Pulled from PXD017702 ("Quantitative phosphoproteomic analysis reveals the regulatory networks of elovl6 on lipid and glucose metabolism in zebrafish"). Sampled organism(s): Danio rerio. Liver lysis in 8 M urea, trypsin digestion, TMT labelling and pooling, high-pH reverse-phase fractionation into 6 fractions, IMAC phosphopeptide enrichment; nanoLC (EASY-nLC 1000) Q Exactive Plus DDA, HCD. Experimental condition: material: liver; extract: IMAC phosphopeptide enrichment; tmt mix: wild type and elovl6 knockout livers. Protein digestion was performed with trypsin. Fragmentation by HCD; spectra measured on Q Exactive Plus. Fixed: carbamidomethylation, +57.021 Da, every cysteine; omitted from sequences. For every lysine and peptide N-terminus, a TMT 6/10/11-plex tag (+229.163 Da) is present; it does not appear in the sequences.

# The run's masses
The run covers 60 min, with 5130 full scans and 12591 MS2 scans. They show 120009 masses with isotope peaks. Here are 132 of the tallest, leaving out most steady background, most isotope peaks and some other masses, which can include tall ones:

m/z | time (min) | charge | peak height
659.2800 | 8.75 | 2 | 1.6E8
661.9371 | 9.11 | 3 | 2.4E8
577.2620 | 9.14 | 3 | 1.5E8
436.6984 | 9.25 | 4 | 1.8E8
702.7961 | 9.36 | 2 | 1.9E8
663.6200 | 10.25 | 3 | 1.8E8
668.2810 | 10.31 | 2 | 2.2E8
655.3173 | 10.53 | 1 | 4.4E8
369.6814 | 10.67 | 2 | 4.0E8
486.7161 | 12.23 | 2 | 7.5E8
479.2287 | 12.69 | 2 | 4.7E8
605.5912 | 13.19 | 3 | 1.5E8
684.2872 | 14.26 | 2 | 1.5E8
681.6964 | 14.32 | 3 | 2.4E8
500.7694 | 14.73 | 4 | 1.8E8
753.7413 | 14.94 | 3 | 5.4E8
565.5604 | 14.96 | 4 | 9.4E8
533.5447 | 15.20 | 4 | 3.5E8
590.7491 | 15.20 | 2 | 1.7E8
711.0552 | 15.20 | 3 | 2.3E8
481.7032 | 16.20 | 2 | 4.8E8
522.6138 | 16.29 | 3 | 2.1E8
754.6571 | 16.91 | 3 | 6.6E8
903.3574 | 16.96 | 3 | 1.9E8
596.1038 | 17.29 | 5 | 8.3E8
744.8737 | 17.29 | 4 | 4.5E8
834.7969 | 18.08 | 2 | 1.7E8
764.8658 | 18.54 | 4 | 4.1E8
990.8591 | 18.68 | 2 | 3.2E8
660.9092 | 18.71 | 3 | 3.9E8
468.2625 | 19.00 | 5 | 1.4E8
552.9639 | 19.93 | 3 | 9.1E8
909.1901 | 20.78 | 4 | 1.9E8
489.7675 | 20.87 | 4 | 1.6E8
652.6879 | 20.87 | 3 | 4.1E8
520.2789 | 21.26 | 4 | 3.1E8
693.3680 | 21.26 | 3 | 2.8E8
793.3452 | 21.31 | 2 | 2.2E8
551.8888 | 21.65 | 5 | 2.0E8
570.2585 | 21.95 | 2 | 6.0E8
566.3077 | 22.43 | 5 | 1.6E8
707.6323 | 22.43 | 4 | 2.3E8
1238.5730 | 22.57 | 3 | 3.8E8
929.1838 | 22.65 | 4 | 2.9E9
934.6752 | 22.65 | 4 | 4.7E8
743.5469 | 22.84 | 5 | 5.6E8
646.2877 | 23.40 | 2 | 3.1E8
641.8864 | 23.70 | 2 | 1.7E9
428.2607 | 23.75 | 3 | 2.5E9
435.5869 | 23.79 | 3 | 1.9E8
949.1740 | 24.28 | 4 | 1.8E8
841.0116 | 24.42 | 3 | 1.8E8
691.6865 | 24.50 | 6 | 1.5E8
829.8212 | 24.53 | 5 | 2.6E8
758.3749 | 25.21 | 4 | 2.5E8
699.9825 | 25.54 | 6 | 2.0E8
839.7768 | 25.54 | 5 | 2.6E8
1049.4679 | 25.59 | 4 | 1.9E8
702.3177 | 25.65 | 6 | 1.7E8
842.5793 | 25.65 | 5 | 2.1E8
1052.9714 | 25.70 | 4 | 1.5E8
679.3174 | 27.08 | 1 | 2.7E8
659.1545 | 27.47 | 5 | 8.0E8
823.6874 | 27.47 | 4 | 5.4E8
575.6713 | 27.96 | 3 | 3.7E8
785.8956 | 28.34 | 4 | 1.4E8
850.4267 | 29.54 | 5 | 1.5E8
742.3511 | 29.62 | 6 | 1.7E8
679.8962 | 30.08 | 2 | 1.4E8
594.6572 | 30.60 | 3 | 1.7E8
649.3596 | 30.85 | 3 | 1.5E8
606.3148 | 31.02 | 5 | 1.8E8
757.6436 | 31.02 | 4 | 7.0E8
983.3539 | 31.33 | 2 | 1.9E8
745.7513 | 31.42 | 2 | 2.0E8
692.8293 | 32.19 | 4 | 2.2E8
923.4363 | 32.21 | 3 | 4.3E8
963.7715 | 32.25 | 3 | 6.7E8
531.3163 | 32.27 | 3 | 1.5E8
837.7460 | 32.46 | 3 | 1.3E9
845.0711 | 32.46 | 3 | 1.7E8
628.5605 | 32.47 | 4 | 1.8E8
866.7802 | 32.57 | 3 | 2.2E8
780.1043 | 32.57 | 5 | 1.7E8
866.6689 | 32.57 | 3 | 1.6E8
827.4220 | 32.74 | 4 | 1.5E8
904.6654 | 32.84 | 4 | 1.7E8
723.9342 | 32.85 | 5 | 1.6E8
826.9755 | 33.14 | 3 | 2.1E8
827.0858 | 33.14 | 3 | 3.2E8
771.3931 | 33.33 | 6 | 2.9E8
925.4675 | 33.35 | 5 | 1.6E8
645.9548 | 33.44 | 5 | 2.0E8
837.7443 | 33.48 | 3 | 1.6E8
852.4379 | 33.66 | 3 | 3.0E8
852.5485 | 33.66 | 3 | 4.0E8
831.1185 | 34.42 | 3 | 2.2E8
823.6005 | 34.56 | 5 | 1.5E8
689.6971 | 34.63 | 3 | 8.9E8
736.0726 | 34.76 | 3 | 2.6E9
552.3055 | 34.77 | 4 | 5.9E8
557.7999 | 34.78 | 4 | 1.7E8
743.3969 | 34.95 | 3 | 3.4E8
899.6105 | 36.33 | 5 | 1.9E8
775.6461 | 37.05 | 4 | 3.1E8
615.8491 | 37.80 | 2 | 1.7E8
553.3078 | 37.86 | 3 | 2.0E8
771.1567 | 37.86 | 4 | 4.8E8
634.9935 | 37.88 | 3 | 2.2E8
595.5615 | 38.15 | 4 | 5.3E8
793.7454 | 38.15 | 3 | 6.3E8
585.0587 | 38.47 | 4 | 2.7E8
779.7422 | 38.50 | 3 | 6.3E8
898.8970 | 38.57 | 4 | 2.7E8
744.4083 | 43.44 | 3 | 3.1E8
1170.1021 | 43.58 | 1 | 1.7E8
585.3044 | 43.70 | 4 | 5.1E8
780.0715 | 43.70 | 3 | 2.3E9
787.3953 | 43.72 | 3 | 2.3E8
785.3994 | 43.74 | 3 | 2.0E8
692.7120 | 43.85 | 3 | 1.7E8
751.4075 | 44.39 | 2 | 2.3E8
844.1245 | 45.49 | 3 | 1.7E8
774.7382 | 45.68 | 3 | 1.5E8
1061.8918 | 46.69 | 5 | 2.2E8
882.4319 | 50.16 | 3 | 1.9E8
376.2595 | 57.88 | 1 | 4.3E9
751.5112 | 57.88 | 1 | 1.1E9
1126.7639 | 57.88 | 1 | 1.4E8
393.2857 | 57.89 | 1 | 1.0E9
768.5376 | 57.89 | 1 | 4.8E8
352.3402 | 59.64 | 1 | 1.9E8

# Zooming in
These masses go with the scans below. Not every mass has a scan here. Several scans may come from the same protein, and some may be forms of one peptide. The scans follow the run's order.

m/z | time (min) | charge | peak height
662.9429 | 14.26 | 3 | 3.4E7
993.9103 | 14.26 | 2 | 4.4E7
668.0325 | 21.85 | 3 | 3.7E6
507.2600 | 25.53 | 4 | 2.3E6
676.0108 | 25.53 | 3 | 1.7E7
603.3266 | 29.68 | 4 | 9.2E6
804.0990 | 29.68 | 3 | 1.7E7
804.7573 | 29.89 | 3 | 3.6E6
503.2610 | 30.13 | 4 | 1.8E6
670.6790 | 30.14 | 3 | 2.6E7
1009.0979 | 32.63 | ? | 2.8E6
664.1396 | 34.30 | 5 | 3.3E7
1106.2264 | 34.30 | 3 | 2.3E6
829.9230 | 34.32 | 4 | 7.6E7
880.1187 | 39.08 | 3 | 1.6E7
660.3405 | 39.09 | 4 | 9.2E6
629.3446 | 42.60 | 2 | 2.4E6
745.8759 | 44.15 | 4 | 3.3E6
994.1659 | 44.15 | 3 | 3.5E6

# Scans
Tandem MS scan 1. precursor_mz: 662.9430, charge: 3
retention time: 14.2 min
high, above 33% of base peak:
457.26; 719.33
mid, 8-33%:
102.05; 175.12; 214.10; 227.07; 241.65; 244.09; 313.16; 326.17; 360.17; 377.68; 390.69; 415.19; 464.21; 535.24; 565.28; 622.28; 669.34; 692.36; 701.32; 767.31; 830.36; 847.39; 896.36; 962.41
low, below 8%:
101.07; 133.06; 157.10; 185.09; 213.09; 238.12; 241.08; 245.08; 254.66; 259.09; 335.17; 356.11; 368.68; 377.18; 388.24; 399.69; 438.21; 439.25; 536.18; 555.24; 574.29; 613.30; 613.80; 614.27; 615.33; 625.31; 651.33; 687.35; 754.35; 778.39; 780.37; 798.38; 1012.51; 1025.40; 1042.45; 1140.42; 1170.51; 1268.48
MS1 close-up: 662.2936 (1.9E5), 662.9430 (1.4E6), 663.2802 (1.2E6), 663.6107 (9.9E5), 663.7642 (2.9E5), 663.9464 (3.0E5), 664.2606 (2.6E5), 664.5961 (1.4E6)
Ranked matches:
1) GTS[Phospho]PDEEDQPSASSDR (prob. 98%)
From: Chloride intracellular channel protein (clic5b, Q6NXB5)
Assignments:
ion	m/z
y(7)+	719.33
b(3)-H3PO4+	457.26
y(6)+	622.28
y(1)+	175.12
y(7)++	360.17
E immonium	102.05
b(5)+	767.31
b(6)+	896.36
y(5)+	535.24
y(4)+	464.21
y(8)-NH3+	830.36
int. DQ	244.09
y(9)+	962.41
b(5)-H3PO4+	669.34
int. DE-H2O	227.07
y(8)+	847.39
y(7)-H2O+	701.32
y(8)-H2O++	415.19
Q immonium	101.07
y(3)+	377.18
b(6)-H3PO4+	798.38
b(8)-H3PO4+	1042.45
b(7)+	1025.40
b(8)+	1140.42
int. EE-H2O	241.08
int. PS	185.09
b(3)+	555.24
int. PS-CO	157.10
b(9)+	1268.48
int. DE	245.08
int. EE	259.09
int. PD	213.09
b(2)+	388.24
b(9)-H3PO4+	1170.51

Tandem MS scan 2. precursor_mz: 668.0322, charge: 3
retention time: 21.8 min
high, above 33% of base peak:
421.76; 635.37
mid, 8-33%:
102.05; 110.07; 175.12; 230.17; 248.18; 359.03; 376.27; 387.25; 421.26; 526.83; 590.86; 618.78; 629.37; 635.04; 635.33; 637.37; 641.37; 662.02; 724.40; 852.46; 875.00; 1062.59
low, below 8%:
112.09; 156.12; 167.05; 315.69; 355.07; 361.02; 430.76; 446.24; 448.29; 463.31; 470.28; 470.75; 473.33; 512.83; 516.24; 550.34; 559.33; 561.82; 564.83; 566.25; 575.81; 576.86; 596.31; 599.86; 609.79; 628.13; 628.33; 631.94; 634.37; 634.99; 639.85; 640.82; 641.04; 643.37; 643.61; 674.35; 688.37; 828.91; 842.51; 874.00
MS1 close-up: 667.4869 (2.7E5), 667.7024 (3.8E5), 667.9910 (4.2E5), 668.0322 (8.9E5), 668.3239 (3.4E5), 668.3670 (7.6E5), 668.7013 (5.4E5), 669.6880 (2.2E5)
Ranked matches:
1) KGES[Phospho]PLQSSSSK (prob. 99%)
From: Transcription elongation factor (tcea2, F1QTS2)
Assignments:
ion	m/z
prec-H3PO4+++	635.37
b(4)-H3PO4++	421.76
y(8)+	1062.59
y(5)+	724.40
whole tag	230.17
b(7)-H3PO4++	590.86
y(1)+	376.27
y(4)+	637.37
prec-H2O+++	662.02
b(6)-H3PO4++	526.83
y(6)+	852.46
E immonium	102.05
b(3)++	387.25
y(3)+	550.34
y(2)+	463.31
b(6)++	575.81
b(4)++	470.75
b(5)-H3PO4++	470.28
b(8)-H3PO4++	634.37
b(7)++	639.85
b(8)-H2O++	674.35
b(4)-H3PO4+	842.51

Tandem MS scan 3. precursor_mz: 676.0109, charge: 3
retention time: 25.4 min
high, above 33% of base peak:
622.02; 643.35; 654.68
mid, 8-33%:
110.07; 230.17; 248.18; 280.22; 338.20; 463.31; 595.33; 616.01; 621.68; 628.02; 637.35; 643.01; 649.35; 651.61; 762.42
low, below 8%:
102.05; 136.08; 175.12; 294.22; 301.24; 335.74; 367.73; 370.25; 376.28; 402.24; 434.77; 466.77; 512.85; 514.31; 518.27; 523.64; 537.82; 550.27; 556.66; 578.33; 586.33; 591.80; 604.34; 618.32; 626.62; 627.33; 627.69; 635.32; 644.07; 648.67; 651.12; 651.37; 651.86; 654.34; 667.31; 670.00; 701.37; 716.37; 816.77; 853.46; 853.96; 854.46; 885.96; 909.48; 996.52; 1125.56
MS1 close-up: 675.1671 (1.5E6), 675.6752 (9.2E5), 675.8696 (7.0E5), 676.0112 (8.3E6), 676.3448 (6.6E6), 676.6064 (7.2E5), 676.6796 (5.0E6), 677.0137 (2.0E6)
Ranked matches:
1) KM[Oxidation]S[Phospho]ESFSPDSK (prob. 99%)
From: Ubiquitin carboxyl-terminal hydrolase (usp3, X1WG21)
Assignments:
ion	m/z
prec-H3PO4+++	643.35
prec-CH4SO+++	654.68
y(2)+	463.31
whole tag	230.17
y(5)+	762.42
y(4)++	338.20
b(5)-H2O++	550.27
y(1)+	376.28
b(3)-H3PO4++	402.24
y(6)+	909.48
prec-H2O+++	670.00
y(3)+	578.33
b(4)-H3PO4++	466.77
b(1)++	294.22
E immonium	102.05
y(7)+	996.52
b(7)-H3PO4++	627.33
b(7)-H2O++	667.31
b(2)++	367.73
y(8)+	1125.56

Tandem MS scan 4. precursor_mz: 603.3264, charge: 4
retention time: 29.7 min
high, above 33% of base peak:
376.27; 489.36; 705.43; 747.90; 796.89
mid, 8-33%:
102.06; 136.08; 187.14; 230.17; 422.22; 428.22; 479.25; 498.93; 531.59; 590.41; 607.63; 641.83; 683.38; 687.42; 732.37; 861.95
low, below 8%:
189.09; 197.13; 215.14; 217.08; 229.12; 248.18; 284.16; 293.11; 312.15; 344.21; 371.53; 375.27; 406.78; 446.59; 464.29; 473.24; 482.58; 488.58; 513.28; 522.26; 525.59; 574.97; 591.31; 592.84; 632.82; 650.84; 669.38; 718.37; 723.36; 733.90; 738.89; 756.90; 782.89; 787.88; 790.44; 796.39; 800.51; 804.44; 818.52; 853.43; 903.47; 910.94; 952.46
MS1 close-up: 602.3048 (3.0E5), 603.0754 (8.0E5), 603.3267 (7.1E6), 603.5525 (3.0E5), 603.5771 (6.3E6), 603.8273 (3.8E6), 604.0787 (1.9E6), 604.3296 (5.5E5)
Ranked matches:
1) KRS[Phospho]DSSTYEIDTIK (prob. 99%)
From: Membrane-associated phosphatidylinositol transfer protein 2 isoform X1 (pitpnm2, A0AC58GNP7)
Assignments:
ion	m/z
y(1)+	376.27
y(2)+	489.36
b(9)++	796.89
b(9)-H3PO4++	747.90
y(4)+	705.43
y(3)+	590.41
b(9)+++	531.59
Y immonium	136.08
whole tag	230.17
y(4)-H2O+	687.42
b(7)-H2O++	641.83
b(11)-H3PO4++	861.95
b(8)-H3PO4++	683.38
b(11)+++	607.63
b(8)++	732.37
E immonium	102.06
int. TI-CO	187.14
b(4)++	513.28
y(5)+	818.52
b(4)-H3PO4++	464.29
int. DT	217.08
b(8)-H2O++	723.36
b(11)++	910.94
b(9)-H2O++	787.88
b(3)-H3PO4++	406.78
int. TI	215.14
int. TI-H2O	197.13
int. ST	189.09
int. ID	229.12
b(10)++	853.43
b(12)-H2O++	952.46
b(10)-H3PO4++	804.44
y(4)-H2O++	344.21
y(5)-H2O+	800.51
b(8)+++	488.58
b(7)++	650.84
b(6)-H2O++	591.31
b(5)+++	371.53
int. YE	293.11

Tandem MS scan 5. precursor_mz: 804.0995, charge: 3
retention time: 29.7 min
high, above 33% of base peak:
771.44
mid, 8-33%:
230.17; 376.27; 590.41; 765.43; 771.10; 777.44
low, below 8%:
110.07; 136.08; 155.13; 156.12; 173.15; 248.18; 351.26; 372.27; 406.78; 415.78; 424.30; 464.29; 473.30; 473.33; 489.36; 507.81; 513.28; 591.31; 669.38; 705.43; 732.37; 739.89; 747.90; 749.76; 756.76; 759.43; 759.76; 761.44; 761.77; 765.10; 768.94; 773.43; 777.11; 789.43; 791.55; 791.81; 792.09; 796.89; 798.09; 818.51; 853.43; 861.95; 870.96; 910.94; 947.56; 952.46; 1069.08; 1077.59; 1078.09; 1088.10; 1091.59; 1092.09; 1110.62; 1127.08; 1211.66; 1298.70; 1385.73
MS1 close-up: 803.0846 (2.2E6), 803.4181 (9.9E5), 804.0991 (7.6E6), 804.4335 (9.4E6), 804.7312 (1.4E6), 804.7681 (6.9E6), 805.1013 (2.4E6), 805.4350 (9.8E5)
Same neutral mass as scan 4, in a different charge state and at about the same time. Shared peaks include scan 4's b(9)++, b(10)++, b(11)++, y(1)+, y(2)+, y(3)+, y(4)+ and y(5)+.
Ranked matches:
1) KRS[Phospho]DSSTYEIDTIK (prob. 98%)
From: Membrane-associated phosphatidylinositol transfer protein 2 isoform X1 (pitpnm2, A0AC58GNP7)
Assignments:
ion	m/z
prec-H3PO4+++	771.44
whole tag	230.17
y(3)+	590.41
y(1)+	376.27
prec-H2O+++	798.09
y(4)+	705.43
b(4)++	513.28
b(4)-H3PO4++	464.29
b(11)-H3PO4++	861.95
y(5)+	818.51
b(9)-H3PO4++	747.90
b(9)++	796.89
b(3)-H3PO4++	406.78
y(10)+	1385.73
y(2)+	489.36
b(11)++	910.94
b(2)++	372.27
y(6)+	947.56
b(10)++	853.43
y(7)+	1110.62
Y immonium	136.08
b(8)++	732.37
b(12)-H2O++	952.46
y(8)+	1211.66
y(9)+	1298.70
b(5)-H3PO4++	507.81
b(6)-H2O++	591.31

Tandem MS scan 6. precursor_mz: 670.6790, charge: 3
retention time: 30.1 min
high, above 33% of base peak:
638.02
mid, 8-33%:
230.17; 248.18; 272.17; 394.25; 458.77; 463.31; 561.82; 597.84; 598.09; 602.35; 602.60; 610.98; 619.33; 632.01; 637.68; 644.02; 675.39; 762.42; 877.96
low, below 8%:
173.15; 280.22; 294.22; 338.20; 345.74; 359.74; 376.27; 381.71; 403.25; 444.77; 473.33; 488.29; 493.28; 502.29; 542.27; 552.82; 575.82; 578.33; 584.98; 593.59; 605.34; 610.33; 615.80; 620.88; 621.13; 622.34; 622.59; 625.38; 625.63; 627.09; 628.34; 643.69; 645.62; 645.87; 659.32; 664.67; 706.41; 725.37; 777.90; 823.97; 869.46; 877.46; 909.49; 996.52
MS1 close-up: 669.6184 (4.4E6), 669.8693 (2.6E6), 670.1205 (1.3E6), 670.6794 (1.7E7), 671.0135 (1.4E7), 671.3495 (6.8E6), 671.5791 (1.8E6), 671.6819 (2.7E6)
Relative to scan 3, the neutral mass is about 16.00 Da lighter. The peaks in common include that scan's b(1)++, y(1)+, y(2)+, y(3)+, y(4)++, y(5)+, y(6)+ and y(7)+. Moved by the same mass, divided by the ion's charge: scan 3's b(2)++ to 359.74.
Ranked matches:
1) KMS[Phospho]ESFSPDSK (prob. 98%)
From: Ubiquitin carboxyl-terminal hydrolase (usp3, X1WG21)
Assignments:
ion	m/z
prec-H3PO4+++	638.02
y(4)+	675.39
y(2)+	463.31
whole tag	230.17
b(7)-H3PO4++	619.33
b(3)-H3PO4++	394.25
y(5)+	762.42
b(4)-H3PO4++	458.77
y(4)++	338.20
b(5)-H3PO4++	502.29
y(1)+	376.27
y(3)+	578.33
b(6)-H3PO4++	575.82
b(9)-H3PO4++	725.37
b(7)-H2O++	659.32
prec-H2O+++	664.67
y(6)+	909.49
b(1)++	294.22
b(2)++	359.74
y(7)+	996.52
b(5)-H2O++	542.27
y(5)++	381.71
b(6)-H2O++	615.80

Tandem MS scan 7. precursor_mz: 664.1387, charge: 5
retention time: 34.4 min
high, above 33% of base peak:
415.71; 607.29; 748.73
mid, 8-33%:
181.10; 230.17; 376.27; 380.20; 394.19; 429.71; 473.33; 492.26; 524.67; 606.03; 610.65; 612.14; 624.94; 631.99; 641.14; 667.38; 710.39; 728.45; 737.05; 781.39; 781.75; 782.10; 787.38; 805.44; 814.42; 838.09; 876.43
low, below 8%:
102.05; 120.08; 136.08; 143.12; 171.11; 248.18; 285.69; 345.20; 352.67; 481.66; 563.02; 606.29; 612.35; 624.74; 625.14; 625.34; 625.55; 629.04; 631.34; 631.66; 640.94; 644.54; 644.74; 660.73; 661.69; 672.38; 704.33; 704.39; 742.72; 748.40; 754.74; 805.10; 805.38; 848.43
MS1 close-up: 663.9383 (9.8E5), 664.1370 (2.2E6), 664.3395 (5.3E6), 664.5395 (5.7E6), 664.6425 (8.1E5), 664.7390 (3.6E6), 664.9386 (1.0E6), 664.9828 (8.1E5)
Ranked matches:
1) DFDPTAVDEDS[Phospho]EDEKKPSAPK (prob. 85%)
2) DFDPT[Phospho]AVDEDSEDEKKPSAPK (prob. 10%)
The fragments leave the site open.
From: DnaJ homolog subfamily C member 1 (dnajc1, A0JMB9)
Assignments under the best match:
ion	m/z
b(3)+	607.29
y(14)+++	781.39
y(2)+	473.33
y(5)+	728.45
b(5)-H2O+	787.38
b(6)+	876.43
whole tag	230.17
y(8)+++	524.67
y(15)+++	814.42
y(1)+	376.27
y(16)+++	838.09
y(10)+++	606.03
b(2)+	492.26
prec-H3PO4^5	644.54
y(9)+++	563.02
prec-NH3^5	660.73
y(11)+++	661.69
y(7)+++	481.66
b(1)+	345.20
F immonium	120.08
a(6)+	848.43
prec-H3PO4^5 iso1	644.74
E immonium	102.05

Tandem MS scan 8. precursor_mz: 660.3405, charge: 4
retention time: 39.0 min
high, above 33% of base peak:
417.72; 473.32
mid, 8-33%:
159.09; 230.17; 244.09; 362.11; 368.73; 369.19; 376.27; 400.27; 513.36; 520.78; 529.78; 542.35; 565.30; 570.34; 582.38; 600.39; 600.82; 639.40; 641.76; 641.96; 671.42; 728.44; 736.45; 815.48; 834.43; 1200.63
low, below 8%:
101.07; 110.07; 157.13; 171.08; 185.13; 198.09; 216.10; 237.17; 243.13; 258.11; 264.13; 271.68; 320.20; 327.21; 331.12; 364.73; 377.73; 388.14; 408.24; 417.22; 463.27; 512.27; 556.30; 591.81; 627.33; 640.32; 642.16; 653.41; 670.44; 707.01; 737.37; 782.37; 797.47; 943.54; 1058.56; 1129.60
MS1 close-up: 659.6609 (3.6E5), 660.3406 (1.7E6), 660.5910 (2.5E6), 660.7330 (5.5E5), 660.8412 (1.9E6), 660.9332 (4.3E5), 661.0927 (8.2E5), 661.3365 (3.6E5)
Ranked matches:
1) GLLSAGSQDAAIESSSTPPS[Phospho]PK (prob. 99%)
From: Transmembrane protein 184C (tmem184c, B8JIG9)
Assignments:
ion	m/z
y(5)++	417.72
y(2)+	473.32
b(6)+	728.44
y(5)-H3PO4++	368.73
b(4)+	600.39
b(5)+	671.42
y(3)-H3PO4+	542.35
b(3)+	513.36
b(11)+	1200.63
y(4)-H3PO4+	639.40
int. PPS[Phospho]	362.11
y(5)-H3PO4+	736.45
b(7)+	815.48
y(4)++	369.19
whole tag	230.17
y(5)+	834.43
y(1)+	376.27
int. QD	244.09
b(4)-H2O+	582.38
b(2)+	400.27
b(9)+	1058.56
y(3)-H3PO4++	271.68
y(2)++	237.17
int. GSQD	388.14
int. DAA	258.11
int. IE	243.13
b(10)+	1129.60
b(5)-H2O+	653.41
Q immonium	101.07
int. SQ	216.10
y(4)+	737.37
int. SQD	331.12
y(3)+	640.32
int. AI-CO	157.13
y(13)-NH3++	782.37
b(7)-H2O+	797.47
y(4)-H3PO4++	320.20
int. SQ-H2O	198.09
b(8)+	943.54
int. AI	185.13

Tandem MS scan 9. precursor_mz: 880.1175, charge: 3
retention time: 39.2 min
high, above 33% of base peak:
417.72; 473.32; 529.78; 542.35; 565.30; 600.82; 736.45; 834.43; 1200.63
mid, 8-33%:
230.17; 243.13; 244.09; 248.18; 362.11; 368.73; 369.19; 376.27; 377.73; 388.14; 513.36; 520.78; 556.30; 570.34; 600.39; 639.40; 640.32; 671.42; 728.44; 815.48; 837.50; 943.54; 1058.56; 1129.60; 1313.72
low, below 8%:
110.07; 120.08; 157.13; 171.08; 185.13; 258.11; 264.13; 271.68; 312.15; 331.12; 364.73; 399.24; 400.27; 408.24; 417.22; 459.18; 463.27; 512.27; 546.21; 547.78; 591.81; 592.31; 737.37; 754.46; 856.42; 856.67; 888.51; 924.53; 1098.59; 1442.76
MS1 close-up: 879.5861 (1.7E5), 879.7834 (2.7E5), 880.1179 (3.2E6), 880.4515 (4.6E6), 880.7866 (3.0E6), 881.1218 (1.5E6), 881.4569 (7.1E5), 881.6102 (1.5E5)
The same neutral mass as scan 8, at another charge and at about the same time. Shared peaks include that scan's b(11)+, y(1)+, y(2)+, y(3)+, y(4)+, y(4)++, y(5)+ and y(5)++.
Ranked matches:
1) GLLSAGSQDAAIESSSTPPS[Phospho]PK (prob. 99%)
From: Transmembrane protein 184C (tmem184c, B8JIG9)
Assignments:
ion	m/z
y(5)++	417.72
y(2)+	473.32
b(11)+	1200.63
y(5)-H3PO4+	736.45
y(3)-H3PO4+	542.35
y(5)+	834.43
b(3)+	513.36
b(5)+	671.42
whole tag	230.17
b(10)+	1129.60
b(9)+	1058.56
y(4)-H3PO4+	639.40
b(4)+	600.39
y(5)-H3PO4++	368.73
b(6)+	728.44
y(1)+	376.27
int. PPS[Phospho]	362.11
b(7)+	815.48
int. IE	243.13
b(12)+	1313.72
int. QD	244.09
y(3)+	640.32
y(4)++	369.19
int. GSQD	388.14
b(8)+	943.54
y(6)-H3PO4+	837.50
b(2)+	400.27
int. AI	185.13
y(4)+	737.37
y(7)-H3PO4+	924.53
b(13)+	1442.76
int. AI-CO	157.13
y(3)-H3PO4++	271.68
int. DAA	258.11
y(3)-NH3++	312.15
int. SQD	331.12
y(9)-H3PO4+	1098.59

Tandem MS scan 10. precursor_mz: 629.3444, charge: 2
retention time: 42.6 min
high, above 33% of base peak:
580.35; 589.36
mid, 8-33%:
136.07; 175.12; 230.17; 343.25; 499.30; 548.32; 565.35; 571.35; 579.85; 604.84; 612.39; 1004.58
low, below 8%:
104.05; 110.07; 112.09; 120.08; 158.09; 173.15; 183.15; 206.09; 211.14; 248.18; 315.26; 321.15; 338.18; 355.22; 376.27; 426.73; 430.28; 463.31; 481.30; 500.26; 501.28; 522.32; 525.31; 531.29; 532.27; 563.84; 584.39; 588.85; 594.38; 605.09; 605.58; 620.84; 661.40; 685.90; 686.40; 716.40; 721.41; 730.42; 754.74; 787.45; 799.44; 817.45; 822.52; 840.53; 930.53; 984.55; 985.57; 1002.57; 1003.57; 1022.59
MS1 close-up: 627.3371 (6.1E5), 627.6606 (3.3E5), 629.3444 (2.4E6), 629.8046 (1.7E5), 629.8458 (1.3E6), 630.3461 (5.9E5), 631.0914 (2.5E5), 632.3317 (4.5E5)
Ranked matches:
1) LSS[Phospho]IPLYR (prob. 95%)
From: protein-tyrosine-phosphatase (ptpn3, F1QLN8)
Assignments:
ion	m/z
prec-H3PO4++	580.35
y(1)+	175.12
whole tag	230.17
y(4)+	548.32
b(4)-H3PO4+	612.39
b(3)-H3PO4+	499.30
b(1)+	343.25
Y immonium	136.07
y(5)+	661.40
y(2)-NH3+	321.15
a(1)+	315.26
y(7)-H3PO4+	817.45
y(4)-NH3+	531.29
b(6)-H3PO4+	822.52
b(2)+	430.28
y(1)-NH3+	158.09
R-NH3 immonium	112.09
y(2)+	338.18
int. IP	211.14
int. IP-CO	183.15
y(6)-H3PO4+	730.42

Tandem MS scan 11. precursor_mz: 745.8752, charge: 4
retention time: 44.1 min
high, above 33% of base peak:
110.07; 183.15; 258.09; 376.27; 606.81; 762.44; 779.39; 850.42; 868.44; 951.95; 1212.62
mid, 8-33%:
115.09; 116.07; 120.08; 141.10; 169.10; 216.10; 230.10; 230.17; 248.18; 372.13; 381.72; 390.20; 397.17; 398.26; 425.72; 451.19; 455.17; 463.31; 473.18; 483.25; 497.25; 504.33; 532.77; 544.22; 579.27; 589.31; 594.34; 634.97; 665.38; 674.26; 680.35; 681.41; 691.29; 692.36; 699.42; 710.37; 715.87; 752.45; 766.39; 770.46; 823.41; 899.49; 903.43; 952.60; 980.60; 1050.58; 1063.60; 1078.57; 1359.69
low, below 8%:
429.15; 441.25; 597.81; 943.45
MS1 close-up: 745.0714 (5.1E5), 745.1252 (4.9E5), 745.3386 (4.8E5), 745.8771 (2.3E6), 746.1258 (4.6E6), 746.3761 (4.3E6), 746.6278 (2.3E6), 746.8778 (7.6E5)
Ranked matches:
1) S[Phospho]VTISAPIPCNTAFPTDHPAMSK (prob. 99%)
From: Bridging integrator 2b isoform X1 (bin2b, A0AC58JQE5)
Assignments:
ion	m/z
y(5)+	762.44
b(6)-H2O+	850.42
y(9)++	606.81
y(9)+	1212.62
int. PC	258.09
H immonium	110.07
y(1)+	376.27
b(5)-H2O+	779.39
b(6)+	868.44
y(15)++	951.95
whole tag	230.17
int. PC-CO	230.10
y(10)++	680.35
y(15)+++	634.97
b(6)-H3PO4+	770.46
b(4)-H2O+	692.36
int. PCN	372.13
b(3)-H2O+	579.27
b(8)+	1078.57
y(2)+	463.31
y(13)++	823.41
b(8)-H3PO4+	980.60
y(3)+	594.34
y(4)+	665.38
y(6)+	899.49
F immonium	120.08
y(5)++	381.72
y(11)++	715.87
b(2)-H3PO4+	398.26
b(4)+	710.37
y(12)++	766.39
int. NT	216.10
int. PCNTA	544.22
int. PCNTAF	691.29
int. AP	169.10
int. PCNT	473.18
int. PTDH	451.19
a(8)+	1050.58
y(10)+	1359.69
y(14)++	903.43
b(5)-H3PO4+	699.42
int. AP-CO	141.10
b(1)+	397.17
y(15)-NH3++	943.45
y(6)-H2O++	441.25
y(9)-H2O++	597.81

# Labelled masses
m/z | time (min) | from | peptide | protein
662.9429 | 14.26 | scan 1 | GTS[Phospho]PDEEDQPSASSDR | clic5b
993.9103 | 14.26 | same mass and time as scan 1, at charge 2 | GTS[Phospho]PDEEDQPSASSDR | clic5b
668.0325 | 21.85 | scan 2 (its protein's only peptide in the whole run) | KGES[Phospho]PLQSSSSK | tcea2 (rests on one peptide)
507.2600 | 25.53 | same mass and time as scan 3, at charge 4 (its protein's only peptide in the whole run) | KM[Oxidation]S[Phospho]ESFSPDSK | usp3 (rests on one peptide)
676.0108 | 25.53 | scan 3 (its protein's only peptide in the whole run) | KM[Oxidation]S[Phospho]ESFSPDSK | usp3 (rests on one peptide)
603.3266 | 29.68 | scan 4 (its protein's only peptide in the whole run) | KRS[Phospho]DSSTYEIDTIK | pitpnm2 (rests on one peptide)
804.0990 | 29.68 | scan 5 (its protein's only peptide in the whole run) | KRS[Phospho]DSSTYEIDTIK | pitpnm2 (rests on one peptide)
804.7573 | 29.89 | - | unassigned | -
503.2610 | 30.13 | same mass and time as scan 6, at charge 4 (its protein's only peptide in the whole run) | KMS[Phospho]ESFSPDSK | usp3 (rests on one peptide)
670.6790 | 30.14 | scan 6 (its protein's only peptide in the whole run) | KMS[Phospho]ESFSPDSK | usp3 (rests on one peptide)
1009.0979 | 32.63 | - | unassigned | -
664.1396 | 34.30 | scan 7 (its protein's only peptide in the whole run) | DFDPTAVDEDS[Phospho]EDEKKPSAPK (site uncertain) | dnajc1 (rests on one peptide)
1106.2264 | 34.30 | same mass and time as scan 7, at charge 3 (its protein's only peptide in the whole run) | DFDPTAVDEDS[Phospho]EDEKKPSAPK (site uncertain) | dnajc1 (rests on one peptide)
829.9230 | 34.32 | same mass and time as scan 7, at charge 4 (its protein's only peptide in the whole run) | DFDPTAVDEDS[Phospho]EDEKKPSAPK (site uncertain) | dnajc1 (rests on one peptide)
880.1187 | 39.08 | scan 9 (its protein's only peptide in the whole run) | GLLSAGSQDAAIESSSTPPS[Phospho]PK | tmem184c (rests on one peptide)
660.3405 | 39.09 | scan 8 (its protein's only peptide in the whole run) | GLLSAGSQDAAIESSSTPPS[Phospho]PK | tmem184c (rests on one peptide)
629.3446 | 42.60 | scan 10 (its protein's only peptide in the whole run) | LSS[Phospho]IPLYR | ptpn3 (rests on one peptide)
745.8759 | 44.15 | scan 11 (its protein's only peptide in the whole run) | S[Phospho]VTISAPIPCNTAFPTDHPAMSK | bin2b (rests on one peptide)
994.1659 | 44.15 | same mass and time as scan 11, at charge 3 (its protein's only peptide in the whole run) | S[Phospho]VTISAPIPCNTAFPTDHPAMSK | bin2b (rests on one peptide)